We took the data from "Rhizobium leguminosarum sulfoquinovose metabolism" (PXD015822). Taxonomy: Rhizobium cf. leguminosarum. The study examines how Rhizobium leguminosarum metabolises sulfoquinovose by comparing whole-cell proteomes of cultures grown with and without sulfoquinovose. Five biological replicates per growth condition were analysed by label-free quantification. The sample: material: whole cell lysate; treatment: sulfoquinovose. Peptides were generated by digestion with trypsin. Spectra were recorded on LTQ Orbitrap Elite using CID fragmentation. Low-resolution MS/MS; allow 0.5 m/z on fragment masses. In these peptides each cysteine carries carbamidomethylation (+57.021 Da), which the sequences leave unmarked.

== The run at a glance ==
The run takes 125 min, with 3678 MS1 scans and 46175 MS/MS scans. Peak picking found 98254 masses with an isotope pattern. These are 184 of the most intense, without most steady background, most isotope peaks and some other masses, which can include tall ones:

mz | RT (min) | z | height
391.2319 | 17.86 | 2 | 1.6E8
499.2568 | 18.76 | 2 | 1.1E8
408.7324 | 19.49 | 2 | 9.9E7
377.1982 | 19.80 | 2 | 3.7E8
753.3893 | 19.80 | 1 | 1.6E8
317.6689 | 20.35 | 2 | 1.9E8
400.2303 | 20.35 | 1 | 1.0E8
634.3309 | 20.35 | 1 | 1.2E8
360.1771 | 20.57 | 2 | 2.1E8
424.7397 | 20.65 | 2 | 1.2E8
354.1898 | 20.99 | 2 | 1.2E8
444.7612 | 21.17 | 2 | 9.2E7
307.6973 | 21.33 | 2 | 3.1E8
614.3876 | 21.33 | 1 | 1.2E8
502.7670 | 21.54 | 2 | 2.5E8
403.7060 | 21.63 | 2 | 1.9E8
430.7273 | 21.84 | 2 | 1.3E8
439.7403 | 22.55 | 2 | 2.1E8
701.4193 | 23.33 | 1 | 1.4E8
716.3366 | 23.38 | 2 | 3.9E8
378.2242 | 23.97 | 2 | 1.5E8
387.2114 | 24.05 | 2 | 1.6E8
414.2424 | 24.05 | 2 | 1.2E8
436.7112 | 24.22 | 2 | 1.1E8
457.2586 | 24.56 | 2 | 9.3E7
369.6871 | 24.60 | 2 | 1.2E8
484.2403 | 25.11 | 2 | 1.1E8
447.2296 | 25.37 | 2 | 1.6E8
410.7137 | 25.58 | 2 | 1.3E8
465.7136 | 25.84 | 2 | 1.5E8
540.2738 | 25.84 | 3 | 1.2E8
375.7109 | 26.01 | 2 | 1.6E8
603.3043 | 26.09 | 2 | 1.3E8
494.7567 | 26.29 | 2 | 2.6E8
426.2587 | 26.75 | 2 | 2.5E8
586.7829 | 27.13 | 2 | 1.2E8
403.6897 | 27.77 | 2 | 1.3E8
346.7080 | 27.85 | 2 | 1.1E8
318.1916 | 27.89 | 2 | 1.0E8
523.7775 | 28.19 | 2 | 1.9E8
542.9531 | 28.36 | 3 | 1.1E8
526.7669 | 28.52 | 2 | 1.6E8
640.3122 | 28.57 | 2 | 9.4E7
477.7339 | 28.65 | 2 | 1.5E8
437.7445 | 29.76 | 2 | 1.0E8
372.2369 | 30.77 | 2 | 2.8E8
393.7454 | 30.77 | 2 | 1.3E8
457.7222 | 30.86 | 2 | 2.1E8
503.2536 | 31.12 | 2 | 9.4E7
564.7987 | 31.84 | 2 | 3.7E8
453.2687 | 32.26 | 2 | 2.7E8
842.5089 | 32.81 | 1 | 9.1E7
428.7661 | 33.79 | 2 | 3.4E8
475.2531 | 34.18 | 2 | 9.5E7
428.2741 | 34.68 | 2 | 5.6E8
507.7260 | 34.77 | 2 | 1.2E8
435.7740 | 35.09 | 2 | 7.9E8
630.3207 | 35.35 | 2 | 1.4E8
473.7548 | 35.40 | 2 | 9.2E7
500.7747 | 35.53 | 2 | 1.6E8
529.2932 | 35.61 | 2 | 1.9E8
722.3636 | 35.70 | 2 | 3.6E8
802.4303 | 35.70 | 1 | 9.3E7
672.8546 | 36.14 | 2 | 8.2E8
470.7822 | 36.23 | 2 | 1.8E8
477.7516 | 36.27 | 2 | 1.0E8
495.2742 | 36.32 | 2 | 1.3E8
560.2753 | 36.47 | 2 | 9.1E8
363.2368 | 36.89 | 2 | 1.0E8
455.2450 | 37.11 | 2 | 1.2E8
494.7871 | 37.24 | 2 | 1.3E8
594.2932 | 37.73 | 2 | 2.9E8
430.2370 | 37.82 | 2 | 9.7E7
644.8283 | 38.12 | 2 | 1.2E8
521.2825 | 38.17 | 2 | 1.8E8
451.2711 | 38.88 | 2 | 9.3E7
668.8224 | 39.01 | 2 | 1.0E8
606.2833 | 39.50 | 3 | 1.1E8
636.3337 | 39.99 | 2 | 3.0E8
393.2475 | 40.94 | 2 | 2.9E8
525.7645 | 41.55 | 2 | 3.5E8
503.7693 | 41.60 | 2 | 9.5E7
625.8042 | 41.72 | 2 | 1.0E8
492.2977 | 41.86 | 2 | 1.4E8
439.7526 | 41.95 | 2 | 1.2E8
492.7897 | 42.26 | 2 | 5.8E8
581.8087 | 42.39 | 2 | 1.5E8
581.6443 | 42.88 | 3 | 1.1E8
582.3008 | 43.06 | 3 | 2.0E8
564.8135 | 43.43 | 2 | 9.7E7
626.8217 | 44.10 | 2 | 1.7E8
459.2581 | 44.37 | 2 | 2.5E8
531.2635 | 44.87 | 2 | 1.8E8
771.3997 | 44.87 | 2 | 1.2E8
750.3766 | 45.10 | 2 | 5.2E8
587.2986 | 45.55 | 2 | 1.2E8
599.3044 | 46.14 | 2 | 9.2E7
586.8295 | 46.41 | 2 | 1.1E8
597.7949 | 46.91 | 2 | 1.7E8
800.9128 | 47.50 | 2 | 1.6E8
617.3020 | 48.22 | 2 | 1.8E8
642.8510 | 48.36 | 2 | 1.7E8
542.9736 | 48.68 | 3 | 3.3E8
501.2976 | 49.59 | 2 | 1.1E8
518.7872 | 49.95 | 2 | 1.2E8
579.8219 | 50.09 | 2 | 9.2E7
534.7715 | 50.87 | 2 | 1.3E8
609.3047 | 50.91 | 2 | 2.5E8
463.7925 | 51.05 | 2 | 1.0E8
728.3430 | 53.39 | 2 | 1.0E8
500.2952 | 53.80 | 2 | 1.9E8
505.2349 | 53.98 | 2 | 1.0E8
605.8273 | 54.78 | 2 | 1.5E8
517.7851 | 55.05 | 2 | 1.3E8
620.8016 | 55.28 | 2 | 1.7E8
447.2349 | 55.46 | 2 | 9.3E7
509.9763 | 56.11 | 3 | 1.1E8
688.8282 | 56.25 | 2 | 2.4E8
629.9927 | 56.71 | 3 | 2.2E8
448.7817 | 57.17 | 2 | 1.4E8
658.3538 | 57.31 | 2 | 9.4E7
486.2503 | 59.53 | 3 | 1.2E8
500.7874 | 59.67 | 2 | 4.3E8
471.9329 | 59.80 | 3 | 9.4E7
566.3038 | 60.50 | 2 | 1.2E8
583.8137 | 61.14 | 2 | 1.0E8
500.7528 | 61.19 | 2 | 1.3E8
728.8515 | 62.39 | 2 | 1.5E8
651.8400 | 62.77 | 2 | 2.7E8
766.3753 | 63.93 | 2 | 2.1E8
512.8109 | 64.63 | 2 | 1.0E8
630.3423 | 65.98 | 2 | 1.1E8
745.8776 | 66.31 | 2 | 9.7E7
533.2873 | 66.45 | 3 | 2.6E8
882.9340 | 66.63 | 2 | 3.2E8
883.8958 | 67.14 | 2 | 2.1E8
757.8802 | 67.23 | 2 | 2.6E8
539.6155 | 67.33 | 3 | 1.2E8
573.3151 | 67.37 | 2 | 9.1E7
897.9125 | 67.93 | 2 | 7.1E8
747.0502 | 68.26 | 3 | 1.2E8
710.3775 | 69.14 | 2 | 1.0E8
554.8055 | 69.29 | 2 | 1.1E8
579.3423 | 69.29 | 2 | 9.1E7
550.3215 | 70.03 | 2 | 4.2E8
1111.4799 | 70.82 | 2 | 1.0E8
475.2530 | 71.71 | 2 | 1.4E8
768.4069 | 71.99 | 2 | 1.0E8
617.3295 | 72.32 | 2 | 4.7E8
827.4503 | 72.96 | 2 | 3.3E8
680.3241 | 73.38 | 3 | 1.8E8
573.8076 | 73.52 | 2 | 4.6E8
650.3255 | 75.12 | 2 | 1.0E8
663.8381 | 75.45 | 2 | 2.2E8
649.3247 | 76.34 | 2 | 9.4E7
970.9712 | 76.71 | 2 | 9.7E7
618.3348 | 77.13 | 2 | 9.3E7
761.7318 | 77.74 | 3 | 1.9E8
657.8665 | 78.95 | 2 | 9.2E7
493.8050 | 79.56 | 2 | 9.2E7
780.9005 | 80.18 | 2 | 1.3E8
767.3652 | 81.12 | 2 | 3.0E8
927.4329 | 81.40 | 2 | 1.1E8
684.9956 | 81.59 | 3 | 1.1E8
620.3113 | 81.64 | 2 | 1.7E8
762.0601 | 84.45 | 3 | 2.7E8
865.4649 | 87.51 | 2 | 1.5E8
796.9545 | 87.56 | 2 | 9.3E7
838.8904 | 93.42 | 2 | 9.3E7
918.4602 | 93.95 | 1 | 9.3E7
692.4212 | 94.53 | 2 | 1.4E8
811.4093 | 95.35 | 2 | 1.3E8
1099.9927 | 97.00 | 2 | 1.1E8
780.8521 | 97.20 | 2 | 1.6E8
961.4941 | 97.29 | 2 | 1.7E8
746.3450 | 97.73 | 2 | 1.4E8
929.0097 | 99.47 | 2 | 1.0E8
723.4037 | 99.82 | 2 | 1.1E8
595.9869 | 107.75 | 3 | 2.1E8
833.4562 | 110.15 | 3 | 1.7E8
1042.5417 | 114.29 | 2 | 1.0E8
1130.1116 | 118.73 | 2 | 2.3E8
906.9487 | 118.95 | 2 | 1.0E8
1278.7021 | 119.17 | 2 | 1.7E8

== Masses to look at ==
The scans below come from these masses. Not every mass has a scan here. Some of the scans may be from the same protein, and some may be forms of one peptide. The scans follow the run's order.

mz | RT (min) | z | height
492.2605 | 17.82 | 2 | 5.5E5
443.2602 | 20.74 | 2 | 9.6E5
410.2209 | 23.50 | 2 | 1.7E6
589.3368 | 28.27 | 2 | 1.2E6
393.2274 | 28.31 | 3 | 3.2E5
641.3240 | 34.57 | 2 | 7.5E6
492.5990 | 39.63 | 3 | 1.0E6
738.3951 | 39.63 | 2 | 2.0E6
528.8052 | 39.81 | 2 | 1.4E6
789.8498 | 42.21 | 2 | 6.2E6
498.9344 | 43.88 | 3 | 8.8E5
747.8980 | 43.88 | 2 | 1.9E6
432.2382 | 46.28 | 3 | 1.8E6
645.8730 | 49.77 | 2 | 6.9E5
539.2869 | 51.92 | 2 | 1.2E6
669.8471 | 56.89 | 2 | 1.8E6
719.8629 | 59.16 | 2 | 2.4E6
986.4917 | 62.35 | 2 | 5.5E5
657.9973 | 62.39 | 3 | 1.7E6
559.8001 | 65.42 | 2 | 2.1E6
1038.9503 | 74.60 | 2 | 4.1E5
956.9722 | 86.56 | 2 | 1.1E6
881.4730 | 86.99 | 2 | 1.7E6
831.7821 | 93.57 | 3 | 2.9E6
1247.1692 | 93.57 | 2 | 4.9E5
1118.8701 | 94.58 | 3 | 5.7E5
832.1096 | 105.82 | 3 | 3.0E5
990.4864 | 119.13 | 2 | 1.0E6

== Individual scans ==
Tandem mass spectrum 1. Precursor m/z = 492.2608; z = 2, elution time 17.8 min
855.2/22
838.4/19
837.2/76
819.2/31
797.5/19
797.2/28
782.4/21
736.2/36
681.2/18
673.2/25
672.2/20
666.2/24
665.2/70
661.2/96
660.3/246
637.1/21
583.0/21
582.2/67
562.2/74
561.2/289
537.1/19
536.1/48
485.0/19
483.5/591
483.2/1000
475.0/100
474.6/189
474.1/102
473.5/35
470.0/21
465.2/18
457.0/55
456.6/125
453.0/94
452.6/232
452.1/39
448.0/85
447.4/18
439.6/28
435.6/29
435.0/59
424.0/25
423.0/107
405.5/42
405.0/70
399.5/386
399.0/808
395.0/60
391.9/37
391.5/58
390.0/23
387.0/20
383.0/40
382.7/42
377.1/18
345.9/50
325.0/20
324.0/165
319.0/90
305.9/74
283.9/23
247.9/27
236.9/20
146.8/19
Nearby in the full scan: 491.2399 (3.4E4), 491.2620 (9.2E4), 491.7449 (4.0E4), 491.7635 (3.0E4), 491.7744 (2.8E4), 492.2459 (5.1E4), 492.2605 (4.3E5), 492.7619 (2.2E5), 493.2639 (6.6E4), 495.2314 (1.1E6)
Annotated peaks: 247.9 -> y2, 305.9 -> b3-H2O, 319.0 -> y3, 324.0 -> b3, 395.0 -> a4, 399.0 -> y7²⁺, 405.0 -> b4-H2O, 423.0 -> b4, 424.0 -> b4 isotope, 448.0 -> y4, 456.6 -> y8²⁺, 483.2 -> prec-H2O²⁺, 536.1 -> b5, 537.1 -> b5 isotope, 561.2 -> y5, 562.2 -> y5 isotope, 637.1 -> a6, 660.3 -> y6, 661.2 -> y6 isotope, 665.2 -> b6, 666.2 -> b6 isotope, 736.2 -> b7, 819.2 -> b8-H2O, 837.2 -> b8
Leading candidate: ADHVIEATK - high

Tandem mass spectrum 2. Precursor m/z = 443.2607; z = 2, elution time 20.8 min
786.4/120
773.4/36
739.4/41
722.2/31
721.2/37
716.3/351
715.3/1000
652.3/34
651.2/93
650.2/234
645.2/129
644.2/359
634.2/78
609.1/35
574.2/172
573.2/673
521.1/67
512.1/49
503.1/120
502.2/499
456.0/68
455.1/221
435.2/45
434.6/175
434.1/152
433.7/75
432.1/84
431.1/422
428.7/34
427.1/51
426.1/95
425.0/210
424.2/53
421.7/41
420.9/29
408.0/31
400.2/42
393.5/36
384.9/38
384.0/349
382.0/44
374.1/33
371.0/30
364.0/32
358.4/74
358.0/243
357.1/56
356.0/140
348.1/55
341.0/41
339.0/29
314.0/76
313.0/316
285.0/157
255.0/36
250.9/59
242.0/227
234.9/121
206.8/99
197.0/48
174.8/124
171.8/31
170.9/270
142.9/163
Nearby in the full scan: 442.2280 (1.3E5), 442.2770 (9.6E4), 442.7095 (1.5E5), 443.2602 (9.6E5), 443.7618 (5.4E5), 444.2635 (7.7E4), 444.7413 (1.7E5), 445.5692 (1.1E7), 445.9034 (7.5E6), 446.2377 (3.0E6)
Annotated peaks: 142.9 -> a2, 170.9 -> b2, 242.0 -> b3, 285.0 -> a4, 313.0 -> b4, 356.0 -> y3-H2O or a5, 358.0 -> y8²⁺, 374.1 -> y3, 384.0 -> b5, 384.9 -> b5 isotope, 431.1 -> y4, 432.1 -> y4 isotope, 434.1 -> prec-H2O²⁺, 455.1 -> b6, 456.0 -> b6 isotope, 502.2 -> y5, 503.1 -> y5 isotope, 512.1 -> b7, 573.2 -> y6, 574.2 -> y6 isotope, 609.1 -> b8-NH3, 644.2 -> y7, 645.2 -> y7 isotope, 715.3 -> y8, 716.3 -> y8 isotope, 721.2 -> b9-H2O, 739.4 -> b9, 786.4 -> y9
Leading candidate: VAAAAAGNLK - high

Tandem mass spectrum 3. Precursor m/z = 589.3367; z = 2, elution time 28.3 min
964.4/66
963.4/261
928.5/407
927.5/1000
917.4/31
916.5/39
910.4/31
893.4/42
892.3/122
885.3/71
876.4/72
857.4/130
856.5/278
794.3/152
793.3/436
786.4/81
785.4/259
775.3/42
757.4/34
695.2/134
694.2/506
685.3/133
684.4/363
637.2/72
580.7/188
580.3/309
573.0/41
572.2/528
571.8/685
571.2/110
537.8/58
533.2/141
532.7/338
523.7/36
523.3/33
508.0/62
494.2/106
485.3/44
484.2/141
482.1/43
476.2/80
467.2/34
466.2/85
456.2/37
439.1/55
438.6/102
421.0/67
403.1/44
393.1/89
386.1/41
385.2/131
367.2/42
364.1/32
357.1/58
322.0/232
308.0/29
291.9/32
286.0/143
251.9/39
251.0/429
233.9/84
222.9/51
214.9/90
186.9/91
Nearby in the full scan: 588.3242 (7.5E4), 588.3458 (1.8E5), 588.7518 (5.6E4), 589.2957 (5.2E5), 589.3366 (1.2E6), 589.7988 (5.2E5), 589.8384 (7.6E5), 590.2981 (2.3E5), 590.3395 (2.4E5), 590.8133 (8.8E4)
Annotated peaks: 251.0 -> b2, 286.0 -> y2-H2O, 322.0 -> b3, 385.2 -> y3-H2O, 393.1 -> b4, 403.1 -> y3, 466.2 -> a5, 476.2 -> b5-H2O, 494.2 -> b5, 532.7 -> y10²⁺, 580.3 -> prec-H2O²⁺, 684.4 -> y6, 685.3 -> y6 isotope, 757.4 -> b8-H2O, 775.3 -> b8, 785.4 -> y7, 786.4 -> y7 isotope, 856.5 -> y8 or b9-H2O, 910.4 -> y9-NH3, 927.5 -> y9, 928.5 -> y9 isotope
Leading candidate: LHAATPAIVER - high

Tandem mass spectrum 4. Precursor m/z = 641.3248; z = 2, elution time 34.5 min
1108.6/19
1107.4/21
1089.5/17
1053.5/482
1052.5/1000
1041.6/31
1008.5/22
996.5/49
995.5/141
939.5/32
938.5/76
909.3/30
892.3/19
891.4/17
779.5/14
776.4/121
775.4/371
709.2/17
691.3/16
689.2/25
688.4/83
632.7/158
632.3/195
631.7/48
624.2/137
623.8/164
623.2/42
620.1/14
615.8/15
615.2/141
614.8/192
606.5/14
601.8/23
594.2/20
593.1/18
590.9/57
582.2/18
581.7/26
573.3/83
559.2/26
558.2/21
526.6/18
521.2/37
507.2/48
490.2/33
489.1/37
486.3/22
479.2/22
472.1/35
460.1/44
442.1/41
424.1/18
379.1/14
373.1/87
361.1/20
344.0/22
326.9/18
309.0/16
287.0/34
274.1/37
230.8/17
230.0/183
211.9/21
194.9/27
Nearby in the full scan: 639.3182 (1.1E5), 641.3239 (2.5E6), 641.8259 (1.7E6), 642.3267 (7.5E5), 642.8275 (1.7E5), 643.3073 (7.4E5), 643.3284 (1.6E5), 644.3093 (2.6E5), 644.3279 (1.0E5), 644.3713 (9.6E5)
Annotated peaks: 230.0 -> b2, 274.1 -> y2, 287.0 -> b3, 344.0 -> b4, 373.1 -> y3, 479.2 -> a5, 486.3 -> y4, 489.1 -> b5-H2O, 507.2 -> b5, 573.3 -> y5, 590.9 -> y11²⁺, 594.2 -> b6, 632.3 -> prec-H2O²⁺, 688.4 -> y6, 689.2 -> y6 isotope, 709.2 -> b7, 775.4 -> y7, 776.4 -> y7 isotope, 891.4 -> b9-H2O, 909.3 -> b9, 938.5 -> y8, 939.5 -> y8 isotope, 995.5 -> y9, 996.5 -> y9 isotope, 1008.5 -> b10, 1052.5 -> y10, 1053.5 -> y10 isotope, 1089.5 -> b11-H2O, 1107.4 -> b11
Leading candidate: TQGGYSDSIVVR - high

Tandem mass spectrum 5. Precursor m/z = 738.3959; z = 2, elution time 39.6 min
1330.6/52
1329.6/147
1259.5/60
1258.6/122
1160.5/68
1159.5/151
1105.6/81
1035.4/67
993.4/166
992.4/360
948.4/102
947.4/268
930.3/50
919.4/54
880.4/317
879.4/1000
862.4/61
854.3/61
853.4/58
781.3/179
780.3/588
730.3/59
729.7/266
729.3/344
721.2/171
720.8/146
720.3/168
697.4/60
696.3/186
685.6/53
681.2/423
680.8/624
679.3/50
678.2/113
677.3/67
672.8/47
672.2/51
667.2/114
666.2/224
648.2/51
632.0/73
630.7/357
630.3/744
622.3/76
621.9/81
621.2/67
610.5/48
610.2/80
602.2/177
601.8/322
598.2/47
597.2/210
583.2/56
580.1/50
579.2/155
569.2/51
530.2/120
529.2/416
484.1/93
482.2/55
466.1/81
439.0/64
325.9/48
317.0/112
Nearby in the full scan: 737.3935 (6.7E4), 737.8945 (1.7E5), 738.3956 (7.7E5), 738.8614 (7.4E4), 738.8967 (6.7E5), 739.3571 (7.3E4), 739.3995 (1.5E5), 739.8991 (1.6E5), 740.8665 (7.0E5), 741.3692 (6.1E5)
Annotated peaks: 317.0 -> y3, 466.1 -> b5-H2O, 484.1 -> b5, 529.2 -> y5, 530.2 -> y5 isotope, 569.2 -> a6, 579.2 -> b6-H2O, 580.1 -> b6-H2O isotope, 597.2 -> b6, 598.2 -> b6 isotope, 601.8 -> y11²⁺, 630.3 -> y12²⁺, 648.2 -> y6-H2O, 666.2 -> y6, 667.2 -> y6 isotope, 678.2 -> b7-H2O, 679.3 -> b7-H2O isotope, 680.8 -> y13²⁺, 696.3 -> b7, 697.4 -> b7 isotope, 729.3 -> prec-H2O²⁺, 780.3 -> y7, 781.3 -> y7 isotope, 862.4 -> y8-NH3, 879.4 -> y8, 880.4 -> y8 isotope, 919.4 -> a9, 930.3 -> b9-NH3, 947.4 -> b9, 948.4 -> b9 isotope, 992.4 -> y9, 993.4 -> y9 isotope, 1105.6 -> y10, 1159.5 -> b11, 1160.5 -> b11 isotope, 1258.6 -> b12, 1329.6 -> b13, 1330.6 -> b13 isotope
Leading candidate: DTGPLLVNHPDVAK - high

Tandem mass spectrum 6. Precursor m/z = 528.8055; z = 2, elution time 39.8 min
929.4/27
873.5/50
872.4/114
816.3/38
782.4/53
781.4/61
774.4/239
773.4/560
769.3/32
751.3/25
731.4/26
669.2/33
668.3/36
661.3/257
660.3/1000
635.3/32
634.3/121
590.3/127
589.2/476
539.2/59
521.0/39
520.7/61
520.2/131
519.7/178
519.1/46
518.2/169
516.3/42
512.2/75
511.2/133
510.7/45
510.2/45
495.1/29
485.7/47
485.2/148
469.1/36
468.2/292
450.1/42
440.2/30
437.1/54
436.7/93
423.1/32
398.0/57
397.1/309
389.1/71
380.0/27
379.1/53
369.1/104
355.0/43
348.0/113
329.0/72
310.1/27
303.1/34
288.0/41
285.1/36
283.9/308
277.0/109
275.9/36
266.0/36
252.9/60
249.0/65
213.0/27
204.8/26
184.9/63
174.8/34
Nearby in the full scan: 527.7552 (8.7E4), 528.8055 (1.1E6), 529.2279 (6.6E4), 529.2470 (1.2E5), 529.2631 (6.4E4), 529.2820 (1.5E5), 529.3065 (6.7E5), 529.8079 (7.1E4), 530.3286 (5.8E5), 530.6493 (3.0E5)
Annotated peaks: 184.9 -> b2, 266.0 -> b3-H2O, 283.9 -> b3, 288.0 -> y2, 369.1 -> a4, 379.1 -> b4-H2O, 389.1 -> y3, 397.1 -> b4, 398.0 -> b4 isotope, 436.7 -> y8²⁺, 440.2 -> a5, 450.1 -> b5-H2O, 468.2 -> b5, 469.1 -> b5 isotope, 485.2 -> y9²⁺, 511.2 -> a6, 518.2 -> y4, 519.1 -> y4 isotope, 519.7 -> prec-H2O²⁺, 539.2 -> b6, 589.2 -> y5, 590.3 -> y5 isotope, 660.3 -> y6, 661.3 -> y6 isotope, 668.3 -> b7, 751.3 -> b8-H2O, 769.3 -> b8, 773.4 -> y7, 774.4 -> y7 isotope, 872.4 -> y8, 873.5 -> y8 isotope
Leading candidate: SPVIAAETLR - high

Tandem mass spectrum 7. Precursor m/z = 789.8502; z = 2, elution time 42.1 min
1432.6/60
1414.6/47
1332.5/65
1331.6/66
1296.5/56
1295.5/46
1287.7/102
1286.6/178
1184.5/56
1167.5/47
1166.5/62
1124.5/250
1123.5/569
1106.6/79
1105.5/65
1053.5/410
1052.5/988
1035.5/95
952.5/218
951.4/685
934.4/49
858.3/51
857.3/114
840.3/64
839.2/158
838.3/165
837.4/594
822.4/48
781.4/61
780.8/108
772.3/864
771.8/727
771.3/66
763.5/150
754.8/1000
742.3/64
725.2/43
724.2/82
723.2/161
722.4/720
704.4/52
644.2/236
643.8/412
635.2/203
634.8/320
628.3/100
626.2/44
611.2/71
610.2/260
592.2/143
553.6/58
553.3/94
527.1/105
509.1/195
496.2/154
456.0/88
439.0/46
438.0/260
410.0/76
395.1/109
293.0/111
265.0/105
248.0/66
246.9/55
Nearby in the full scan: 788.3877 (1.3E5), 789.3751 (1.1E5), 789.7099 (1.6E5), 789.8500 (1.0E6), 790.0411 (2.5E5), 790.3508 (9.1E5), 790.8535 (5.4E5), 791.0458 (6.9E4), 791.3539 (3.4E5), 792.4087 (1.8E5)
Annotated peaks: 248.0 -> y2, 265.0 -> a2, 293.0 -> b2, 395.1 -> y3, 438.0 -> b3-H2O, 439.0 -> b3-H2O isotope, 496.2 -> y4, 509.1 -> b4-H2O, 527.1 -> b4, 553.3 -> y10-H2O²⁺, 610.2 -> b5-H2O, 611.2 -> b5-H2O isotope, 628.3 -> b5, 634.8 -> y11-H2O²⁺, 643.8 -> y11²⁺, 704.4 -> y6-H2O, 722.4 -> y6, 723.2 -> y6 isotope, 742.3 -> b6, 780.8 -> prec-H2O²⁺, 837.4 -> y7, 838.3 -> y7 isotope, 857.3 -> b7, 858.3 -> b7 isotope, 934.4 -> y8-NH3, 951.4 -> y8, 952.5 -> y8 isotope, 1035.5 -> y9-NH3, 1052.5 -> y9, 1053.5 -> y9 isotope, 1105.5 -> y10-H2O, 1106.6 -> y10-NH3, 1123.5 -> y10, 1124.5 -> y10 isotope, 1166.5 -> b10-H2O, 1184.5 -> b10, 1286.6 -> y11, 1287.7 -> y11 isotope, 1331.6 -> b11, 1332.5 -> b11 isotope, 1414.6 -> b12-H2O
Leading candidate: EYYATNDPETFTK - high

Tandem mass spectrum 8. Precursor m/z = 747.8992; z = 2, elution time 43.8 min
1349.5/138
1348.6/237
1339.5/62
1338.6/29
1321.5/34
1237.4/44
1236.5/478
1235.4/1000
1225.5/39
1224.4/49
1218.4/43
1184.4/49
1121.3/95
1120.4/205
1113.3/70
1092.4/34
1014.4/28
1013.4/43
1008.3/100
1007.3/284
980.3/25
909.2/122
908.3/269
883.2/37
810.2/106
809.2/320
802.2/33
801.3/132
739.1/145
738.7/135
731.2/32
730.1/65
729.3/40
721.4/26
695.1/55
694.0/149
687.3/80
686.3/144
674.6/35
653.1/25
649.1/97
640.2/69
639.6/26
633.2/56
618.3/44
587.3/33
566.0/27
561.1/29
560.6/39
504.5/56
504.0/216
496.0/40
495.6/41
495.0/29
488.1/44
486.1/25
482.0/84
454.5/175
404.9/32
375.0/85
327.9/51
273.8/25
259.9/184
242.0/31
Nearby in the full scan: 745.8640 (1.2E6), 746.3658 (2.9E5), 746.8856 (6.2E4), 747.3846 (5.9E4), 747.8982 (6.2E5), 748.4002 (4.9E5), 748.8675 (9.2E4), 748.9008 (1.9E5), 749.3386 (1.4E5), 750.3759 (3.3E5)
Annotated peaks: 242.0 -> y2-H2O, 259.9 -> y2, 375.0 -> y3, 454.5 -> b8²⁺, 482.0 -> b4, 488.1 -> y4, 504.0 -> b9²⁺, 561.1 -> b5-H2O, 587.3 -> y5, 686.3 -> y6, 687.3 -> y6 isotope, 694.0 -> b6, 695.1 -> b6 isotope, 738.7 -> prec-H2O²⁺, 801.3 -> y7, 802.2 -> y7 isotope, 809.2 -> b7, 810.2 -> b7 isotope, 908.3 -> b8, 909.2 -> b8 isotope, 1007.3 -> b9, 1008.3 -> b9 isotope, 1013.4 -> y9, 1014.4 -> y9 isotope, 1120.4 -> b10, 1121.3 -> b10 isotope, 1218.4 -> b11-NH3, 1235.4 -> b11, 1236.5 -> b11 isotope, 1321.5 -> y12-NH3, 1338.6 -> y12, 1348.6 -> b12, 1349.5 -> b12 isotope
Leading candidate: RNPNPDDVVIDIK - high

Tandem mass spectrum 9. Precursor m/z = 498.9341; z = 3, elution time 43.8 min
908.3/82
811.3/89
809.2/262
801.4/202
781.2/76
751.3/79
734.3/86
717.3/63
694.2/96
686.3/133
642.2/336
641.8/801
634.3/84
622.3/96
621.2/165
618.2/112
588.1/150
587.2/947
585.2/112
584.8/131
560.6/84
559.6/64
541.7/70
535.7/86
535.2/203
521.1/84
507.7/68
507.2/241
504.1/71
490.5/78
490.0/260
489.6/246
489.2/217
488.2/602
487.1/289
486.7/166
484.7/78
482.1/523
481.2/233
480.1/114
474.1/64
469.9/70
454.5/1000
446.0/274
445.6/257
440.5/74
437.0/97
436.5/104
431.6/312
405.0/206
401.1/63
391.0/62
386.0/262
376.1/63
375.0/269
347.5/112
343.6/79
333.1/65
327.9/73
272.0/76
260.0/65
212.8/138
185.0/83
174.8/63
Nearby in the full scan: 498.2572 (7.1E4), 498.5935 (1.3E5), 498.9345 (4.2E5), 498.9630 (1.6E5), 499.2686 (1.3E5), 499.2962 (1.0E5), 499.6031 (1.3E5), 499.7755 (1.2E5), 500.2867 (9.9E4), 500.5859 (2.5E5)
The same neutral mass as scan 8, at another charge and at about the same time. Recurring here: scan 8's b8²⁺, b9²⁺, y2, y3, y4, y5, y6 and y7.
Annotated peaks: 260.0 -> y2, 343.6 -> y6²⁺, 347.5 -> b6²⁺, 375.0 -> y3, 376.1 -> y3 isotope, 401.1 -> y7²⁺, 405.0 -> b7²⁺, 445.6 -> b8-H2O²⁺, 454.5 -> b8²⁺, 482.1 -> b4, 488.2 -> y4, 489.2 -> y4 isotope, 504.1 -> b9²⁺, 507.2 -> y9²⁺, 560.6 -> b10²⁺, 587.2 -> y5, 588.1 -> y5 isotope, 618.2 -> b11²⁺, 686.3 -> y6, 694.2 -> b6, 801.4 -> y7, 809.2 -> b7, 908.3 -> b8
Leading candidate: RNPNPDDVVIDIK - high

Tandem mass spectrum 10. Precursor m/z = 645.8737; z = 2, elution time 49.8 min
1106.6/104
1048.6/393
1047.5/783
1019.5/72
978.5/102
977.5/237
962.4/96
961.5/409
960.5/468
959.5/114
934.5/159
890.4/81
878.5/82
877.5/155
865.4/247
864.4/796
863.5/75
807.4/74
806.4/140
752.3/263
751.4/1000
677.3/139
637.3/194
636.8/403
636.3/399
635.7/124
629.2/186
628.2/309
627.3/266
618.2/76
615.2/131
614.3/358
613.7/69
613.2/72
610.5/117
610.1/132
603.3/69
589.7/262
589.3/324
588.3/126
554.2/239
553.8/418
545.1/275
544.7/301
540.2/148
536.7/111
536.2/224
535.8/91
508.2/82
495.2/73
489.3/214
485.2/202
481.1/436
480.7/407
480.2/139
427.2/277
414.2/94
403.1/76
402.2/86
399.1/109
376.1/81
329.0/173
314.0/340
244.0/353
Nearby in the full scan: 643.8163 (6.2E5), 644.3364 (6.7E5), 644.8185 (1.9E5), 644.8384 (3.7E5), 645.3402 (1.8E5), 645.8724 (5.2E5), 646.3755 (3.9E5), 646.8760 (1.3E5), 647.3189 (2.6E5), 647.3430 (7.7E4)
Annotated peaks: 244.0 -> y2, 314.0 -> b3, 376.1 -> y7²⁺, 399.1 -> a4, 414.2 -> y4, 427.2 -> b4, 485.2 -> y5, 489.3 -> y9²⁺, 540.2 -> b5, 553.8 -> y10²⁺, 589.3 -> y11²⁺, 614.3 -> y6, 615.2 -> y6 isotope, 636.8 -> prec-H2O²⁺, 677.3 -> b6, 751.4 -> y7, 752.3 -> y7 isotope, 806.4 -> b7, 807.4 -> b7 isotope, 864.4 -> y8, 865.4 -> y8 isotope, 877.5 -> b8, 878.5 -> b8 isotope, 934.5 -> b9, 959.5 -> y9-H2O, 977.5 -> y9, 978.5 -> y9 isotope, 1019.5 -> a10, 1047.5 -> b10, 1048.6 -> b10 isotope, 1106.6 -> y10
Leading candidate: IAEILHEAGLPK - high

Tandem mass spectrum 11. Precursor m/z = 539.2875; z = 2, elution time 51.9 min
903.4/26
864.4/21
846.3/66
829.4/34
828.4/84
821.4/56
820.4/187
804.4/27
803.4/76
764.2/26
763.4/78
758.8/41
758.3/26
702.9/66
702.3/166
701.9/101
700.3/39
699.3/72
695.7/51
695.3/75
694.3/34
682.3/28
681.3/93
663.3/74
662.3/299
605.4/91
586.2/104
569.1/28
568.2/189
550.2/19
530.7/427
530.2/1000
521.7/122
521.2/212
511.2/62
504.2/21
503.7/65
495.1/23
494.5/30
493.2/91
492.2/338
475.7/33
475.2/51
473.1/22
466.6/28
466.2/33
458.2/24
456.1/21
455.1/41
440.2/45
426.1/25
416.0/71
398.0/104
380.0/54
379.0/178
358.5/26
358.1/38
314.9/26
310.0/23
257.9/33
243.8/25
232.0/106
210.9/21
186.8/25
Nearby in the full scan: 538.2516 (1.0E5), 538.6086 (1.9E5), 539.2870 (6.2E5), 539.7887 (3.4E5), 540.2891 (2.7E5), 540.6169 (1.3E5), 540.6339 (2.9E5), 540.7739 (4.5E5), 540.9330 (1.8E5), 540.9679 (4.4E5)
Annotated peaks: 232.0 -> y2, 257.9 -> b3, 379.0 -> y3, 380.0 -> y3 isotope, 398.0 -> b5-H2O, 416.0 -> b5, 455.1 -> b6-H2O, 473.1 -> b6, 492.2 -> y4, 493.2 -> y4 isotope, 503.7 -> y10²⁺, 530.2 -> prec-H2O²⁺, 568.2 -> b7-H2O, 569.1 -> b7-H2O isotope, 586.2 -> b7, 605.4 -> y5, 662.3 -> y6, 663.3 -> y6 isotope, 681.3 -> b8-H2O, 682.3 -> b8-H2O isotope, 699.3 -> b8, 700.3 -> b8 isotope, 763.4 -> y7, 764.2 -> y7 isotope, 803.4 -> y8-NH3, 804.4 -> y8-NH3 isotope, 820.4 -> y8, 821.4 -> y8 isotope, 828.4 -> b9-H2O, 829.4 -> b9-H2O isotope, 846.3 -> b9, 903.4 -> b10
Leading candidate: AGEGTGILFGR - high

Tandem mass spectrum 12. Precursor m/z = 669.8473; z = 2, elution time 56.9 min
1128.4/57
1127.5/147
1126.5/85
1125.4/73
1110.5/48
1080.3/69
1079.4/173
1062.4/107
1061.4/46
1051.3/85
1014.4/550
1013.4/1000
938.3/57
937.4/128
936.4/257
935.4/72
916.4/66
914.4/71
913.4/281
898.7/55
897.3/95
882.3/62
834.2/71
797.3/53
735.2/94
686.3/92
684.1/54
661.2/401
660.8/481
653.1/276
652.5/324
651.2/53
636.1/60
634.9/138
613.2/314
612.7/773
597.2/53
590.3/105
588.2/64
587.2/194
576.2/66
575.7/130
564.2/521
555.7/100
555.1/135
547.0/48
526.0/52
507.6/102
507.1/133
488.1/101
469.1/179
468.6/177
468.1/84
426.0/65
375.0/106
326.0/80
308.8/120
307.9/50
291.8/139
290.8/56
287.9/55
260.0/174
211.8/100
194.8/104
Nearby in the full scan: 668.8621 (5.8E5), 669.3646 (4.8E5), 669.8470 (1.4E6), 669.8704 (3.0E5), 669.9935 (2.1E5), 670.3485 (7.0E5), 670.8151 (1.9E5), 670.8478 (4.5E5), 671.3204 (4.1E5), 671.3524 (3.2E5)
Relative to scan 9, this peptide measures about 156.10 Da lighter. Recurring here: that scan's y2, y3, y4, y5, y6 and y9²⁺. Shifted by that mass: scan 9's b4 to 326.0 (b3 here), b7 to 653.1 (b6 here).
Annotated peaks: 194.8 -> b2-NH3, 260.0 -> y2, 307.9 -> b3-H2O, 326.0 -> b3, 375.0 -> y3, 488.1 -> y4, 507.1 -> y9²⁺, 564.2 -> y10²⁺, 587.2 -> y5, 588.2 -> y5 isotope, 612.7 -> y11²⁺, 653.1 -> b6, 660.8 -> prec-H2O²⁺, 686.3 -> y6, 735.2 -> b7-NH3, 834.2 -> b8-NH3, 916.4 -> y8, 936.4 -> a9, 1013.4 -> y9, 1014.4 -> y9 isotope, 1061.4 -> b10-H2O, 1062.4 -> b10-NH3, 1079.4 -> b10, 1080.3 -> b10 isotope, 1110.5 -> y10-NH3, 1127.5 -> y10, 1128.4 -> y10 isotope
Leading candidate: NPNPDDVVIDIK - high

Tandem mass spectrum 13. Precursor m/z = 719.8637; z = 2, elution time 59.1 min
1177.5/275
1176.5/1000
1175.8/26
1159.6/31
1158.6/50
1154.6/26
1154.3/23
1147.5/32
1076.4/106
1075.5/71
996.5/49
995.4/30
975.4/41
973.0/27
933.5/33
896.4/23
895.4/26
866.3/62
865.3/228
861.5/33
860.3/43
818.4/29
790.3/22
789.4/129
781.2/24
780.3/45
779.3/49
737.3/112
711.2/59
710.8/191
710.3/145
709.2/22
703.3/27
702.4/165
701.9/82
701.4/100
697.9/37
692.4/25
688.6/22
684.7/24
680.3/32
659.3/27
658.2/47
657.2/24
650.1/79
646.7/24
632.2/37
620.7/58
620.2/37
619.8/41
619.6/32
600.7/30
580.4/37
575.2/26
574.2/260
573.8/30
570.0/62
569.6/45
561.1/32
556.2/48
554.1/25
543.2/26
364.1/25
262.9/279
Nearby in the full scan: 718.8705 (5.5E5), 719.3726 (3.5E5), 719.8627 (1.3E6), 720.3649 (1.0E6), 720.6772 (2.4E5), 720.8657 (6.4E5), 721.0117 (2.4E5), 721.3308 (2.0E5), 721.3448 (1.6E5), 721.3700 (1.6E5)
Annotated peaks: 262.9 -> y2, 364.1 -> y3, 556.2 -> y5-H2O, 561.1 -> b6-H2O, 574.2 -> y5, 575.2 -> y5 isotope, 632.2 -> b7-H2O, 650.1 -> b7, 702.4 -> y6, 703.3 -> y6 isotope, 710.8 -> prec-H2O²⁺, 737.3 -> b8, 789.4 -> y7, 790.3 -> y7 isotope, 860.3 -> y8, 865.3 -> b9, 866.3 -> b9 isotope, 975.4 -> y9, 1075.5 -> b11, 1076.4 -> y10, 1147.5 -> y11, 1158.6 -> b12-H2O, 1176.5 -> b12, 1177.5 -> b12 isotope
Leading candidate: GYAATDASKPLTPF - high

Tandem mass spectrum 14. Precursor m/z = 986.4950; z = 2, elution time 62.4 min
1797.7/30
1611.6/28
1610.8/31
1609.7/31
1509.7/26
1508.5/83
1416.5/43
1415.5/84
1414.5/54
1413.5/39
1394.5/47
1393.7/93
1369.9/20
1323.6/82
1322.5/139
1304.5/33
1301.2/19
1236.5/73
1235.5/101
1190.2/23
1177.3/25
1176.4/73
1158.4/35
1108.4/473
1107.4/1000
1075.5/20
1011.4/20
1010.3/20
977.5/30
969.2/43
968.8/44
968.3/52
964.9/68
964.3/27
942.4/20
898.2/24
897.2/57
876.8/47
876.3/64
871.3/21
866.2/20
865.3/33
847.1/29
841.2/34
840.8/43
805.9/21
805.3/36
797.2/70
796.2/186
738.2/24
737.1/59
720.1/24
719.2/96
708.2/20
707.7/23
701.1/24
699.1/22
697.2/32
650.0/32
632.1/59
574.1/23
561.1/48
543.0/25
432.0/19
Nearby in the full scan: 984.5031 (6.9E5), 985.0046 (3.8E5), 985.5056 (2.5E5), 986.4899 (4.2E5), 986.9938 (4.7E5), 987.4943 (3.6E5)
Compared with scan 13, this peptide measures about 533.26 Da heavier. The peaks in common include scan 13's b7, b8, b9, b11 and b12. Shifted by that mass: that scan's y2 to 796.2 (y6 here), y3 to 897.2 (y7 here), y5 to 1107.4 (y9 here), y6 to 1235.5 (y10 here), y7 to 1322.5 (y11 here).
Annotated peaks: 561.1 -> b6-H2O, 632.1 -> b7-H2O, 650.0 -> b7, 697.2 -> y12²⁺, 699.1 -> y5, 719.2 -> b8-H2O, 737.1 -> b8, 738.2 -> b8 isotope, 796.2 -> y6, 797.2 -> y6 isotope, 805.3 -> y14²⁺, 840.8 -> y15²⁺, 847.1 -> b9-H2O, 865.3 -> b9, 866.2 -> b9 isotope, 876.3 -> y16²⁺, 897.2 -> y7, 898.2 -> y7 isotope, 977.5 -> prec-H2O²⁺, 1010.3 -> y8, 1075.5 -> b11, 1107.4 -> y9, 1108.4 -> y9 isotope, 1158.4 -> b12-H2O, 1176.4 -> b12, 1177.3 -> b12 isotope, 1235.5 -> y10, 1236.5 -> y10 isotope, 1304.5 -> y11-H2O, 1322.5 -> y11, 1323.6 -> y11 isotope, 1393.7 -> y12, 1394.5 -> y12 isotope, 1508.5 -> y13, 1509.7 -> y13 isotope, 1609.7 -> y14, 1610.8 -> y14 isotope, 1797.7 -> b17
Leading candidate: GYAATDASKPLTPFTFER - high

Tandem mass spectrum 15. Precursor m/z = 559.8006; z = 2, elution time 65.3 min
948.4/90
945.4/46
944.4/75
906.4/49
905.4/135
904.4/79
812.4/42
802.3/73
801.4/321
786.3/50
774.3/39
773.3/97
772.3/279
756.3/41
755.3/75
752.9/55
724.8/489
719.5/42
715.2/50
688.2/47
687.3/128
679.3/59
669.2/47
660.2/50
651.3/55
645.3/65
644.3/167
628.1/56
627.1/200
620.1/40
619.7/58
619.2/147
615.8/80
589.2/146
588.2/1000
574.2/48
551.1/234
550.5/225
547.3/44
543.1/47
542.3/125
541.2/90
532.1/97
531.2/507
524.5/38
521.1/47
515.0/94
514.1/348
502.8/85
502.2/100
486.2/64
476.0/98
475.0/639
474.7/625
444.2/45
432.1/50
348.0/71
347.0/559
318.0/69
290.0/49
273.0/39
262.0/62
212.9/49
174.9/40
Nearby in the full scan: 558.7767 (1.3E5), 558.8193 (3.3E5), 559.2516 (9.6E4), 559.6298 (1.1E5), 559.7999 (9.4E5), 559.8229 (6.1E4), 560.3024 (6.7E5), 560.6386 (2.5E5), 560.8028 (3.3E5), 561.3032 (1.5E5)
Annotated peaks: 174.9 -> y1, 273.0 -> y2-NH3, 318.0 -> b3, 347.0 -> y3, 432.1 -> b4, 474.7 -> y8²⁺, 475.0 -> y4, 476.0 -> y4 isotope, 531.2 -> b5, 532.1 -> b5 isotope, 550.5 -> prec-H2O²⁺, 588.2 -> y5, 589.2 -> y5 isotope, 644.3 -> b6, 645.3 -> b6 isotope, 669.2 -> y6-H2O, 687.3 -> y6, 688.2 -> y6 isotope, 755.3 -> b7-NH3, 756.3 -> b7-NH3 isotope, 772.3 -> b7, 773.3 -> b7 isotope, 801.4 -> y7, 802.3 -> y7 isotope, 812.4 -> b8-NH3, 944.4 -> b9, 945.4 -> b9 isotope, 948.4 -> y8
Leading candidate: GLFNVIQGDR - high

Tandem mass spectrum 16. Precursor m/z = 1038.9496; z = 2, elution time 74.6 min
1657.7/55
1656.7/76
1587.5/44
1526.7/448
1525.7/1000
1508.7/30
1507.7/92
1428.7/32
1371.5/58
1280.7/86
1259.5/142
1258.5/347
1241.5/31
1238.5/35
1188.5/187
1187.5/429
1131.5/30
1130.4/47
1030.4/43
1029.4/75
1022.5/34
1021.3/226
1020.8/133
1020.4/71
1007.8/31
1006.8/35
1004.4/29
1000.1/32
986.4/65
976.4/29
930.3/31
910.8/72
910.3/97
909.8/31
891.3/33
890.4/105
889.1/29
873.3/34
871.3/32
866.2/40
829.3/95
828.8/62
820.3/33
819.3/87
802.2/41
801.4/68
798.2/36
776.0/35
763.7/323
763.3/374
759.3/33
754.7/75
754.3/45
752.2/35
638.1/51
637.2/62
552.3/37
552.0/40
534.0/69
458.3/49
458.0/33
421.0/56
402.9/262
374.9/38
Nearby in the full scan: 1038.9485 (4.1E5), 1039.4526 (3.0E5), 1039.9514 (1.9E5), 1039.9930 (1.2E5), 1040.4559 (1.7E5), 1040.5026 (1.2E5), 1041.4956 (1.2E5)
Annotated peaks: 552.3 -> b4, 637.2 -> y5, 752.2 -> y6, 763.3 -> y14²⁺, 801.4 -> b7-H2O, 802.2 -> b7-H2O isotope, 819.3 -> b7, 820.3 -> b7 isotope, 829.3 -> y15²⁺, 866.2 -> y7, 873.3 -> b8-NH3, 890.4 -> b8, 891.3 -> b8 isotope, 910.3 -> y16²⁺, 930.3 -> b9-NH3, 1029.4 -> y8, 1130.4 -> y9, 1131.5 -> y9 isotope, 1187.5 -> y10, 1188.5 -> y10 isotope, 1241.5 -> y11-NH3, 1258.5 -> y11, 1259.5 -> y11 isotope, 1371.5 -> y12, 1428.7 -> y13, 1507.7 -> y14-H2O, 1525.7 -> y14, 1526.7 -> y14 isotope, 1587.5 -> b14, 1656.7 -> y15, 1657.7 -> y15 isotope
Leading candidate: EQYMPGLAGTYNDFEADR - high

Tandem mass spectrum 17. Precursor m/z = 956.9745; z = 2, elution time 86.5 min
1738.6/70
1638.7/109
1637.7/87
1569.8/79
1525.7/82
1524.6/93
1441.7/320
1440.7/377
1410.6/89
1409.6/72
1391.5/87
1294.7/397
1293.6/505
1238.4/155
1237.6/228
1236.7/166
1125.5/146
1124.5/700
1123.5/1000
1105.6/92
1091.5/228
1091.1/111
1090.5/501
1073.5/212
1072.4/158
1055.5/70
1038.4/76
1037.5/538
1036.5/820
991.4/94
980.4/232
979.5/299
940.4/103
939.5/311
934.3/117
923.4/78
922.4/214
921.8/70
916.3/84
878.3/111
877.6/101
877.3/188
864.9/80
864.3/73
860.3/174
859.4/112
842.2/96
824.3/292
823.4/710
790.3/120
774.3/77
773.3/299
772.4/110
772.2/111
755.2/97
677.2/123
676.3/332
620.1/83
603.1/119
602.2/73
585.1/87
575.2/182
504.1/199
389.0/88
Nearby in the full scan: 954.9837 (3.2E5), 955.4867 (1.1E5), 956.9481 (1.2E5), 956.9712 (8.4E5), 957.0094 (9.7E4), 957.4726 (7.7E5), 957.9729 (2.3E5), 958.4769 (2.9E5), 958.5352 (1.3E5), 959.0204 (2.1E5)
Annotated peaks: 504.1 -> y4, 575.2 -> y5, 602.2 -> b6-H2O, 603.1 -> b6-NH3, 620.1 -> b6, 676.3 -> y6, 677.2 -> b7, 772.4 -> b8-H2O, 773.3 -> b8-NH3, 774.3 -> b8-NH3 isotope, 790.3 -> b8, 823.4 -> y7, 824.3 -> y7 isotope, 859.4 -> b9-H2O, 860.3 -> b9-NH3, 864.9 -> y17²⁺, 877.3 -> b9, 916.3 -> b10-H2O, 921.8 -> y18²⁺, 922.4 -> y8, 923.4 -> y8 isotope, 934.3 -> b10, 979.5 -> y9, 980.4 -> y9 isotope, 991.4 -> b11, 1036.5 -> y10, 1037.5 -> y10 isotope, 1072.4 -> b12-H2O, 1073.5 -> b12-NH3, 1090.5 -> b12, 1105.6 -> y11-H2O, 1123.5 -> y11, 1124.5 -> y11 isotope, 1236.7 -> y12, 1237.6 -> b13, 1238.4 -> b13 isotope, 1293.6 -> y13, 1294.7 -> y13 isotope, 1391.5 -> b15-H2O, 1409.6 -> b15, 1440.7 -> y14, 1441.7 -> y14 isotope, 1524.6 -> b16, 1525.7 -> b16 isotope, 1569.8 -> y15, 1637.7 -> b17, 1638.7 -> y16-H2O, 1738.6 -> b18
Leading candidate: ANASEFGLSGGVFTADLTR - high

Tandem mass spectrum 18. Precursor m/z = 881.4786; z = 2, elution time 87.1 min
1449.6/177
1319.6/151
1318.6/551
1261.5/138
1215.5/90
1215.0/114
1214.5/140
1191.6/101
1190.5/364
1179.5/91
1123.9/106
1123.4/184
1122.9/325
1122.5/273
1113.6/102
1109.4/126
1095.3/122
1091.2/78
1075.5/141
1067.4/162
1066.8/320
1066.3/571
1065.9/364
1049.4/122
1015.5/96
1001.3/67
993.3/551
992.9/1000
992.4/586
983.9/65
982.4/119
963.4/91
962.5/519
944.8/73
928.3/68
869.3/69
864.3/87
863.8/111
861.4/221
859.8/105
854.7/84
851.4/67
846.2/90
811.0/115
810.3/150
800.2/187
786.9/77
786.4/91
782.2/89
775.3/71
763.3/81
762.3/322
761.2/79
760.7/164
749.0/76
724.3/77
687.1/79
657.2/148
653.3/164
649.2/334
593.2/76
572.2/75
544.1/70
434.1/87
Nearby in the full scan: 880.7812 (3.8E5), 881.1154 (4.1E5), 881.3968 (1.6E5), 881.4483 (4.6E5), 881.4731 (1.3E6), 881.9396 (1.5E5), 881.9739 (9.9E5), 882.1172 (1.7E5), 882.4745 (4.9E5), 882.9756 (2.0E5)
Annotated peaks: 434.1 -> y4, 572.2 -> b7, 649.2 -> y6, 687.1 -> b8, 760.7 -> y15²⁺, 762.3 -> y7, 763.3 -> y7 isotope, 782.2 -> b9-H2O, 800.2 -> b9, 861.4 -> y8, 962.5 -> y9, 963.4 -> y9 isotope, 982.4 -> b11-H2O, 1075.5 -> y10, 1113.6 -> b12, 1190.5 -> y11, 1191.6 -> y11 isotope, 1261.5 -> y12, 1318.6 -> y13, 1319.6 -> y13 isotope, 1449.6 -> y14
Leading candidate: LGAAMGADITVLSQSLSK - fairly high

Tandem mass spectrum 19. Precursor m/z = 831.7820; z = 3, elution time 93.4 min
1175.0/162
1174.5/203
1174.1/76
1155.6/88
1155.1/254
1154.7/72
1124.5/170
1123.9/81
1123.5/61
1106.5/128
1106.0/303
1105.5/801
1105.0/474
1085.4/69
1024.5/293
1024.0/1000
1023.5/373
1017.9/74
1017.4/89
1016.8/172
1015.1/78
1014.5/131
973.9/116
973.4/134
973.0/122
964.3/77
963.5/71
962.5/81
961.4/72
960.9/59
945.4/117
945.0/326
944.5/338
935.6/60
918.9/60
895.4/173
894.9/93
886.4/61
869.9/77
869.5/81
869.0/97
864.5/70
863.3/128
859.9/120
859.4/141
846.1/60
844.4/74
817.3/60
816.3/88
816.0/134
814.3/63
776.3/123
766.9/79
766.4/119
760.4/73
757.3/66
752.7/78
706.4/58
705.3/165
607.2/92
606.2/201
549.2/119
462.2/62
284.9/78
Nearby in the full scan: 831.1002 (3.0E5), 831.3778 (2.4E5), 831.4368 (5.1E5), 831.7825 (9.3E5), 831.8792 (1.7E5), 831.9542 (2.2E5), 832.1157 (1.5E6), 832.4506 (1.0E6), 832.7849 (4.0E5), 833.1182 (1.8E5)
Annotated peaks: 284.9 -> b3, 462.2 -> y4, 549.2 -> y5, 606.2 -> y6, 607.2 -> y6 isotope, 705.3 -> y7, 706.4 -> y7 isotope, 757.3 -> b7, 766.4 -> b15²⁺, 776.3 -> y8, 816.0 -> b16²⁺, 859.4 -> b17²⁺, 863.3 -> y9, 864.5 -> y9 isotope, 869.0 -> y18²⁺, 895.4 -> b18²⁺, 935.6 -> b19-H2O²⁺, 944.5 -> b19²⁺, 962.5 -> y10, 973.4 -> b20²⁺, 1014.5 -> y21-H2O²⁺, 1016.8 -> b21²⁺, 1024.0 -> y21²⁺, 1105.5 -> y22²⁺, 1123.9 -> b23²⁺, 1155.1 -> y23²⁺, 1174.5 -> b24²⁺
Leading candidate: NAVYPIVPGHEIAGIVSAVGSDVTK - high

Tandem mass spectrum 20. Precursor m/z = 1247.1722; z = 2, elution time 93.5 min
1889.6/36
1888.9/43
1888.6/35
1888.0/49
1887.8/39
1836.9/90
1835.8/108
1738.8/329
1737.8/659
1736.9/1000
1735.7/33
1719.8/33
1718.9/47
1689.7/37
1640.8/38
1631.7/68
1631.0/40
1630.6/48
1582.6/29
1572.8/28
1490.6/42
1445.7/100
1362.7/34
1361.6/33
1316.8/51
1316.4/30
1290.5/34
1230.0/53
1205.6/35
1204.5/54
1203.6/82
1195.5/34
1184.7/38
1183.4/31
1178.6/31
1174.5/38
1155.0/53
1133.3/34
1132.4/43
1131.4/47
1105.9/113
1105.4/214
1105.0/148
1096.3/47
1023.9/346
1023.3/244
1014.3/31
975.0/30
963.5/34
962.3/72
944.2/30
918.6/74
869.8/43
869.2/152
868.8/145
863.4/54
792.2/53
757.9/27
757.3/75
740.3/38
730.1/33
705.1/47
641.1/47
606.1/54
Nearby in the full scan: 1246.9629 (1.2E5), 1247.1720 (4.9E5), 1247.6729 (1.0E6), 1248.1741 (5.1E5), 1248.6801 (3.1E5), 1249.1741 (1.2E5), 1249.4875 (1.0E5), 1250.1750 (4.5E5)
Same neutral mass as scan 19, at another charge and at about the same time. Recurring here: scan 19's b7, y6, y7, y9, y10, y18²⁺, y21²⁺ and y22²⁺.
Annotated peaks: 606.1 -> y6, 641.1 -> b6-NH3, 705.1 -> y7, 740.3 -> b7-NH3, 757.3 -> b7, 863.4 -> y9, 869.2 -> y18²⁺, 918.6 -> y19²⁺, 962.3 -> y10, 963.5 -> y10 isotope, 975.0 -> y20²⁺, 1023.9 -> y21²⁺, 1105.4 -> y22²⁺, 1203.6 -> y13, 1204.5 -> y13 isotope, 1290.5 -> b12, 1316.8 -> y14, 1361.6 -> b13, 1362.7 -> b13 isotope, 1445.7 -> y15, 1631.0 -> b16, 1718.9 -> y18-H2O, 1736.9 -> y18, 1737.8 -> y18 isotope, 1835.8 -> y19, 1836.9 -> y19 isotope, 1888.0 -> b19
Leading candidate: NAVYPIVPGHEIAGIVSAVGSDVTK - high

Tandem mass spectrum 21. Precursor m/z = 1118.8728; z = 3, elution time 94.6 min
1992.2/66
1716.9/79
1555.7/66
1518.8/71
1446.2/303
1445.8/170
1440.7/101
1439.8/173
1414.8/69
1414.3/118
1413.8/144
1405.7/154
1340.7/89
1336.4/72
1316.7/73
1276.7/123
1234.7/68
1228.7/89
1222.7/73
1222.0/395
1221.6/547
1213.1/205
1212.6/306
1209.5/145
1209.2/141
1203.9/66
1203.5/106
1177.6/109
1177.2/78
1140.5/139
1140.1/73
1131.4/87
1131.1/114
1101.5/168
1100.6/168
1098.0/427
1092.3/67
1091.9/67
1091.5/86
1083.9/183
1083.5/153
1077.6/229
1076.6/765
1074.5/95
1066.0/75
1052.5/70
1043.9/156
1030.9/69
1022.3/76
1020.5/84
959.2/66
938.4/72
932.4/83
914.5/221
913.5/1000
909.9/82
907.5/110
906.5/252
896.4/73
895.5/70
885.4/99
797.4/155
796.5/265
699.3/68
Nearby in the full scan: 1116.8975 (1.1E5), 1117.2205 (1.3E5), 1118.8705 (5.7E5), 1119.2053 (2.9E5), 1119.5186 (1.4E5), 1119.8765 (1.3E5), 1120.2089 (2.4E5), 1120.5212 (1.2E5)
Annotated peaks: 895.5 -> y9-H2O, 896.4 -> y9-NH3, 909.9 -> b17-H2O²⁺, 913.5 -> y9, 914.5 -> y9 isotope, 1020.5 -> b9, 1030.9 -> b19-H2O²⁺, 1074.5 -> b20-H2O²⁺, 1076.6 -> y10, 1077.6 -> y10 isotope, 1083.9 -> b20²⁺, 1091.5 -> a10, 1101.5 -> b10-H2O, 1131.1 -> b21-H2O²⁺, 1140.5 -> b21²⁺, 1212.6 -> b22-H2O²⁺, 1221.6 -> b22²⁺, 1276.7 -> y12, 1405.7 -> y13, 1518.8 -> y14, 1992.2 -> y19
Leading candidate: ASHFIDGEYVEDTDGTVIESLYPATGEVIAR - fairly high

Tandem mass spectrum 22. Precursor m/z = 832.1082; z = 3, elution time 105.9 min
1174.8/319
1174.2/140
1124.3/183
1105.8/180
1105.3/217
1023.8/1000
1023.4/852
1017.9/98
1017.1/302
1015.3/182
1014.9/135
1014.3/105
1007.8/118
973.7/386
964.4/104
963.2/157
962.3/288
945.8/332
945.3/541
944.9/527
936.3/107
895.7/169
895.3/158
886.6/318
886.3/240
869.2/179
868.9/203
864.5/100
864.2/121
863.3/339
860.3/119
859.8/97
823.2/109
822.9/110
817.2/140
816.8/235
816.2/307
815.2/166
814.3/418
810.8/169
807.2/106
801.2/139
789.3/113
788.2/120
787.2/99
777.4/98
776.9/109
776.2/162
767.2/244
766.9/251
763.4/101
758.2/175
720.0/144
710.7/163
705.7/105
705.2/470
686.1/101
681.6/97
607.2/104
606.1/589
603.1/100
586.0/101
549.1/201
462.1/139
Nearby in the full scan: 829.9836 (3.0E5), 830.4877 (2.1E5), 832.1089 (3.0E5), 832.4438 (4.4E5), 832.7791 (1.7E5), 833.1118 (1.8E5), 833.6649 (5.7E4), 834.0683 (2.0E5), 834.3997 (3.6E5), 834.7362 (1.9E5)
Against scan 20, this peptide measures about 0.97 Da heavier. The peaks in common include scan 20's y6, y7, y9, y10, y18²⁺ and y21²⁺.
Annotated peaks: 462.1 -> y4, 549.1 -> y5, 606.1 -> y6, 607.2 -> y6 isotope, 681.6 -> b13²⁺, 705.2 -> y7, 710.7 -> b14²⁺, 766.9 -> b15²⁺, 776.2 -> y8, 816.2 -> b16²⁺, 859.8 -> b17²⁺ or y18-H2O²⁺, 863.3 -> y9, 864.2 -> y9 isotope, 868.9 -> y18²⁺, 895.3 -> b18²⁺ or b9-NH3, 944.9 -> b19²⁺, 962.3 -> y10, 963.2 -> y10 isotope, 973.7 -> b20²⁺, 1017.1 -> b21²⁺, 1023.8 -> y21²⁺, 1174.8 -> b24²⁺
Leading candidate: N(+0.98)AVYPIVPGHEIAGIVSAVGSDVTK - fairly high

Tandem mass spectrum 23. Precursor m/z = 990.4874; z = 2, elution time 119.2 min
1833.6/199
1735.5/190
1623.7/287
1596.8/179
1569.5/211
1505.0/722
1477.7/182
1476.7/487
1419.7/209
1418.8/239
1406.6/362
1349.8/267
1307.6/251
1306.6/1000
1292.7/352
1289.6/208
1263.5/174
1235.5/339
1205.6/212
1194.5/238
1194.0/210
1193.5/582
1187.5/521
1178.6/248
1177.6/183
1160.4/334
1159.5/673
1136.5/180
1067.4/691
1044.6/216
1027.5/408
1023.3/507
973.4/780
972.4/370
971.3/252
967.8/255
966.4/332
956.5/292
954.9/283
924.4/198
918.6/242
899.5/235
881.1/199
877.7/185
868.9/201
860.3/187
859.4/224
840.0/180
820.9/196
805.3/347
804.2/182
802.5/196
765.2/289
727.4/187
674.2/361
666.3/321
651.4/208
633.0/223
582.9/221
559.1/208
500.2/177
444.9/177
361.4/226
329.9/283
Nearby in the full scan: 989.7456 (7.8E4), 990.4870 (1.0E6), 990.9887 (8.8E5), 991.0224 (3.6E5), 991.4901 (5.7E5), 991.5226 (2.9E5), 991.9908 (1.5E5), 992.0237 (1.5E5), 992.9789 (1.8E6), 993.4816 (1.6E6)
Annotated peaks: 674.2 -> y6 or b6, 868.9 -> y15²⁺, 899.5 -> y8-NH3, 1027.5 -> y9-NH3, 1044.6 -> y9, 1159.5 -> y10, 1160.4 -> y10 isotope, 1177.6 -> b10, 1289.6 -> b11-NH3 or y11-NH3, 1306.6 -> y11, 1307.6 -> y11 isotope, 1419.7 -> y12, 1476.7 -> y13, 1477.7 -> y13 isotope, 1623.7 -> y14
Leading candidate: DQLFGLFDQLEEALDAR - high

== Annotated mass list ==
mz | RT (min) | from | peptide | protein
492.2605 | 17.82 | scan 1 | ADHVIEATK | trmJ
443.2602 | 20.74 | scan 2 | VAAAAAGNLK | betB
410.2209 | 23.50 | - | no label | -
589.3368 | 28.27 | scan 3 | LHAATPAIVER | betB
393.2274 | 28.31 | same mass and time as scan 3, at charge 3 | LHAATPAIVER | betB
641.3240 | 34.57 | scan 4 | TQGGYSDSIVVR | NAD(P)-dependent alcohol dehydrogenase (A0A7Y2W8E5)
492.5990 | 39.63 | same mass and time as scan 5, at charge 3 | DTGPLLVNHPDVAK | betB
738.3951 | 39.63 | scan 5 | DTGPLLVNHPDVAK | betB
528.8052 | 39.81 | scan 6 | SPVIAAETLR | trmJ
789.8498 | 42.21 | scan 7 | EYYATNDPETFTK | NAD(P)-dependent alcohol dehydrogenase (A0A7Y2W8E5)
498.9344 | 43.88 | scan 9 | RNPNPDDVVIDIK | NAD(P)-dependent alcohol dehydrogenase (A0A7Y2W8E5)
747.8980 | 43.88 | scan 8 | RNPNPDDVVIDIK | NAD(P)-dependent alcohol dehydrogenase (A0A7Y2W8E5)
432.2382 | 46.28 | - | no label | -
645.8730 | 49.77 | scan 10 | IAEILHEAGLPK | betB
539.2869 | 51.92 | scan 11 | AGEGTGILFGR | trmJ
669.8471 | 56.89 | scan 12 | NPNPDDVVIDIK | NAD(P)-dependent alcohol dehydrogenase (A0A7Y2W8E5)
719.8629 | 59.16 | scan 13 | GYAATDASKPLTPF | NAD(P)-dependent alcohol dehydrogenase (A0A7Y2W8E5)
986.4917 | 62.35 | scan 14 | GYAATDASKPLTPFTFER | NAD(P)-dependent alcohol dehydrogenase (A0A7Y2W8E5)
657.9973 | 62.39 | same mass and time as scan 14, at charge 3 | GYAATDASKPLTPFTFER | NAD(P)-dependent alcohol dehydrogenase (A0A7Y2W8E5)
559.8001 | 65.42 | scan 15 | GLFNVIQGDR | betB
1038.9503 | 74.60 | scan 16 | EQYMPGLAGTYNDFEADR | NAD(P)-dependent alcohol dehydrogenase (A0A7Y2W8E5)
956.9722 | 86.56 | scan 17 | ANASEFGLSGGVFTADLTR | betB
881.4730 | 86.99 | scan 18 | LGAAMGADITVLSQSLSK | NAD(P)-dependent alcohol dehydrogenase (A0A7Y2W8E5)
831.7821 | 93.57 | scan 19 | NAVYPIVPGHEIAGIVSAVGSDVTK | NAD(P)-dependent alcohol dehydrogenase (A0A7Y2W8E5)
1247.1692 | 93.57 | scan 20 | NAVYPIVPGHEIAGIVSAVGSDVTK | NAD(P)-dependent alcohol dehydrogenase (A0A7Y2W8E5)
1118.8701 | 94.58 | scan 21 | ASHFIDGEYVEDTDGTVIESLYPATGEVIAR | betB
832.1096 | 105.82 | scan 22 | N(+0.98)AVYPIVPGHEIAGIVSAVGSDVTK | NAD(P)-dependent alcohol dehydrogenase (A0A7Y2W8E5)
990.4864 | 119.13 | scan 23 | DQLFGLFDQLEEALDAR | trmJ

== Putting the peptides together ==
- Scans 1, 6, 11 and 23: 4 peptides of tRNA (cytidine/uridine-2'-O-)-methyltransferase TrmJ (trmJ, A0A154IBS6, Rhizobium leguminosarum). These scans cover residues 64-72, 103-112, 117-127 and 192-208 of its 276 residues.
- Scans 2, 3, 5, 10, 15, 17 and 21: 7 peptides of Betaine aldehyde dehydrogenase (betB, A0A8I2H005, Rhizobium leguminosarum). These scans cover residues 7-48, 188-223, 236-245 and 405-423 of its 487 residues.
- Scans 4, 7, 8, 9, 12, 13, 14, 16, 18, 19, 20 and 22: 9 peptides of NAD(P)-dependent alcohol dehydrogenase (HLI17_29865, A0A7Y2W8E5, Rhizobium laguerreae). These scans cover residues 6-36, 54-78, 105-122, 126-137, 193-210 and 221-233 of its 348 residues.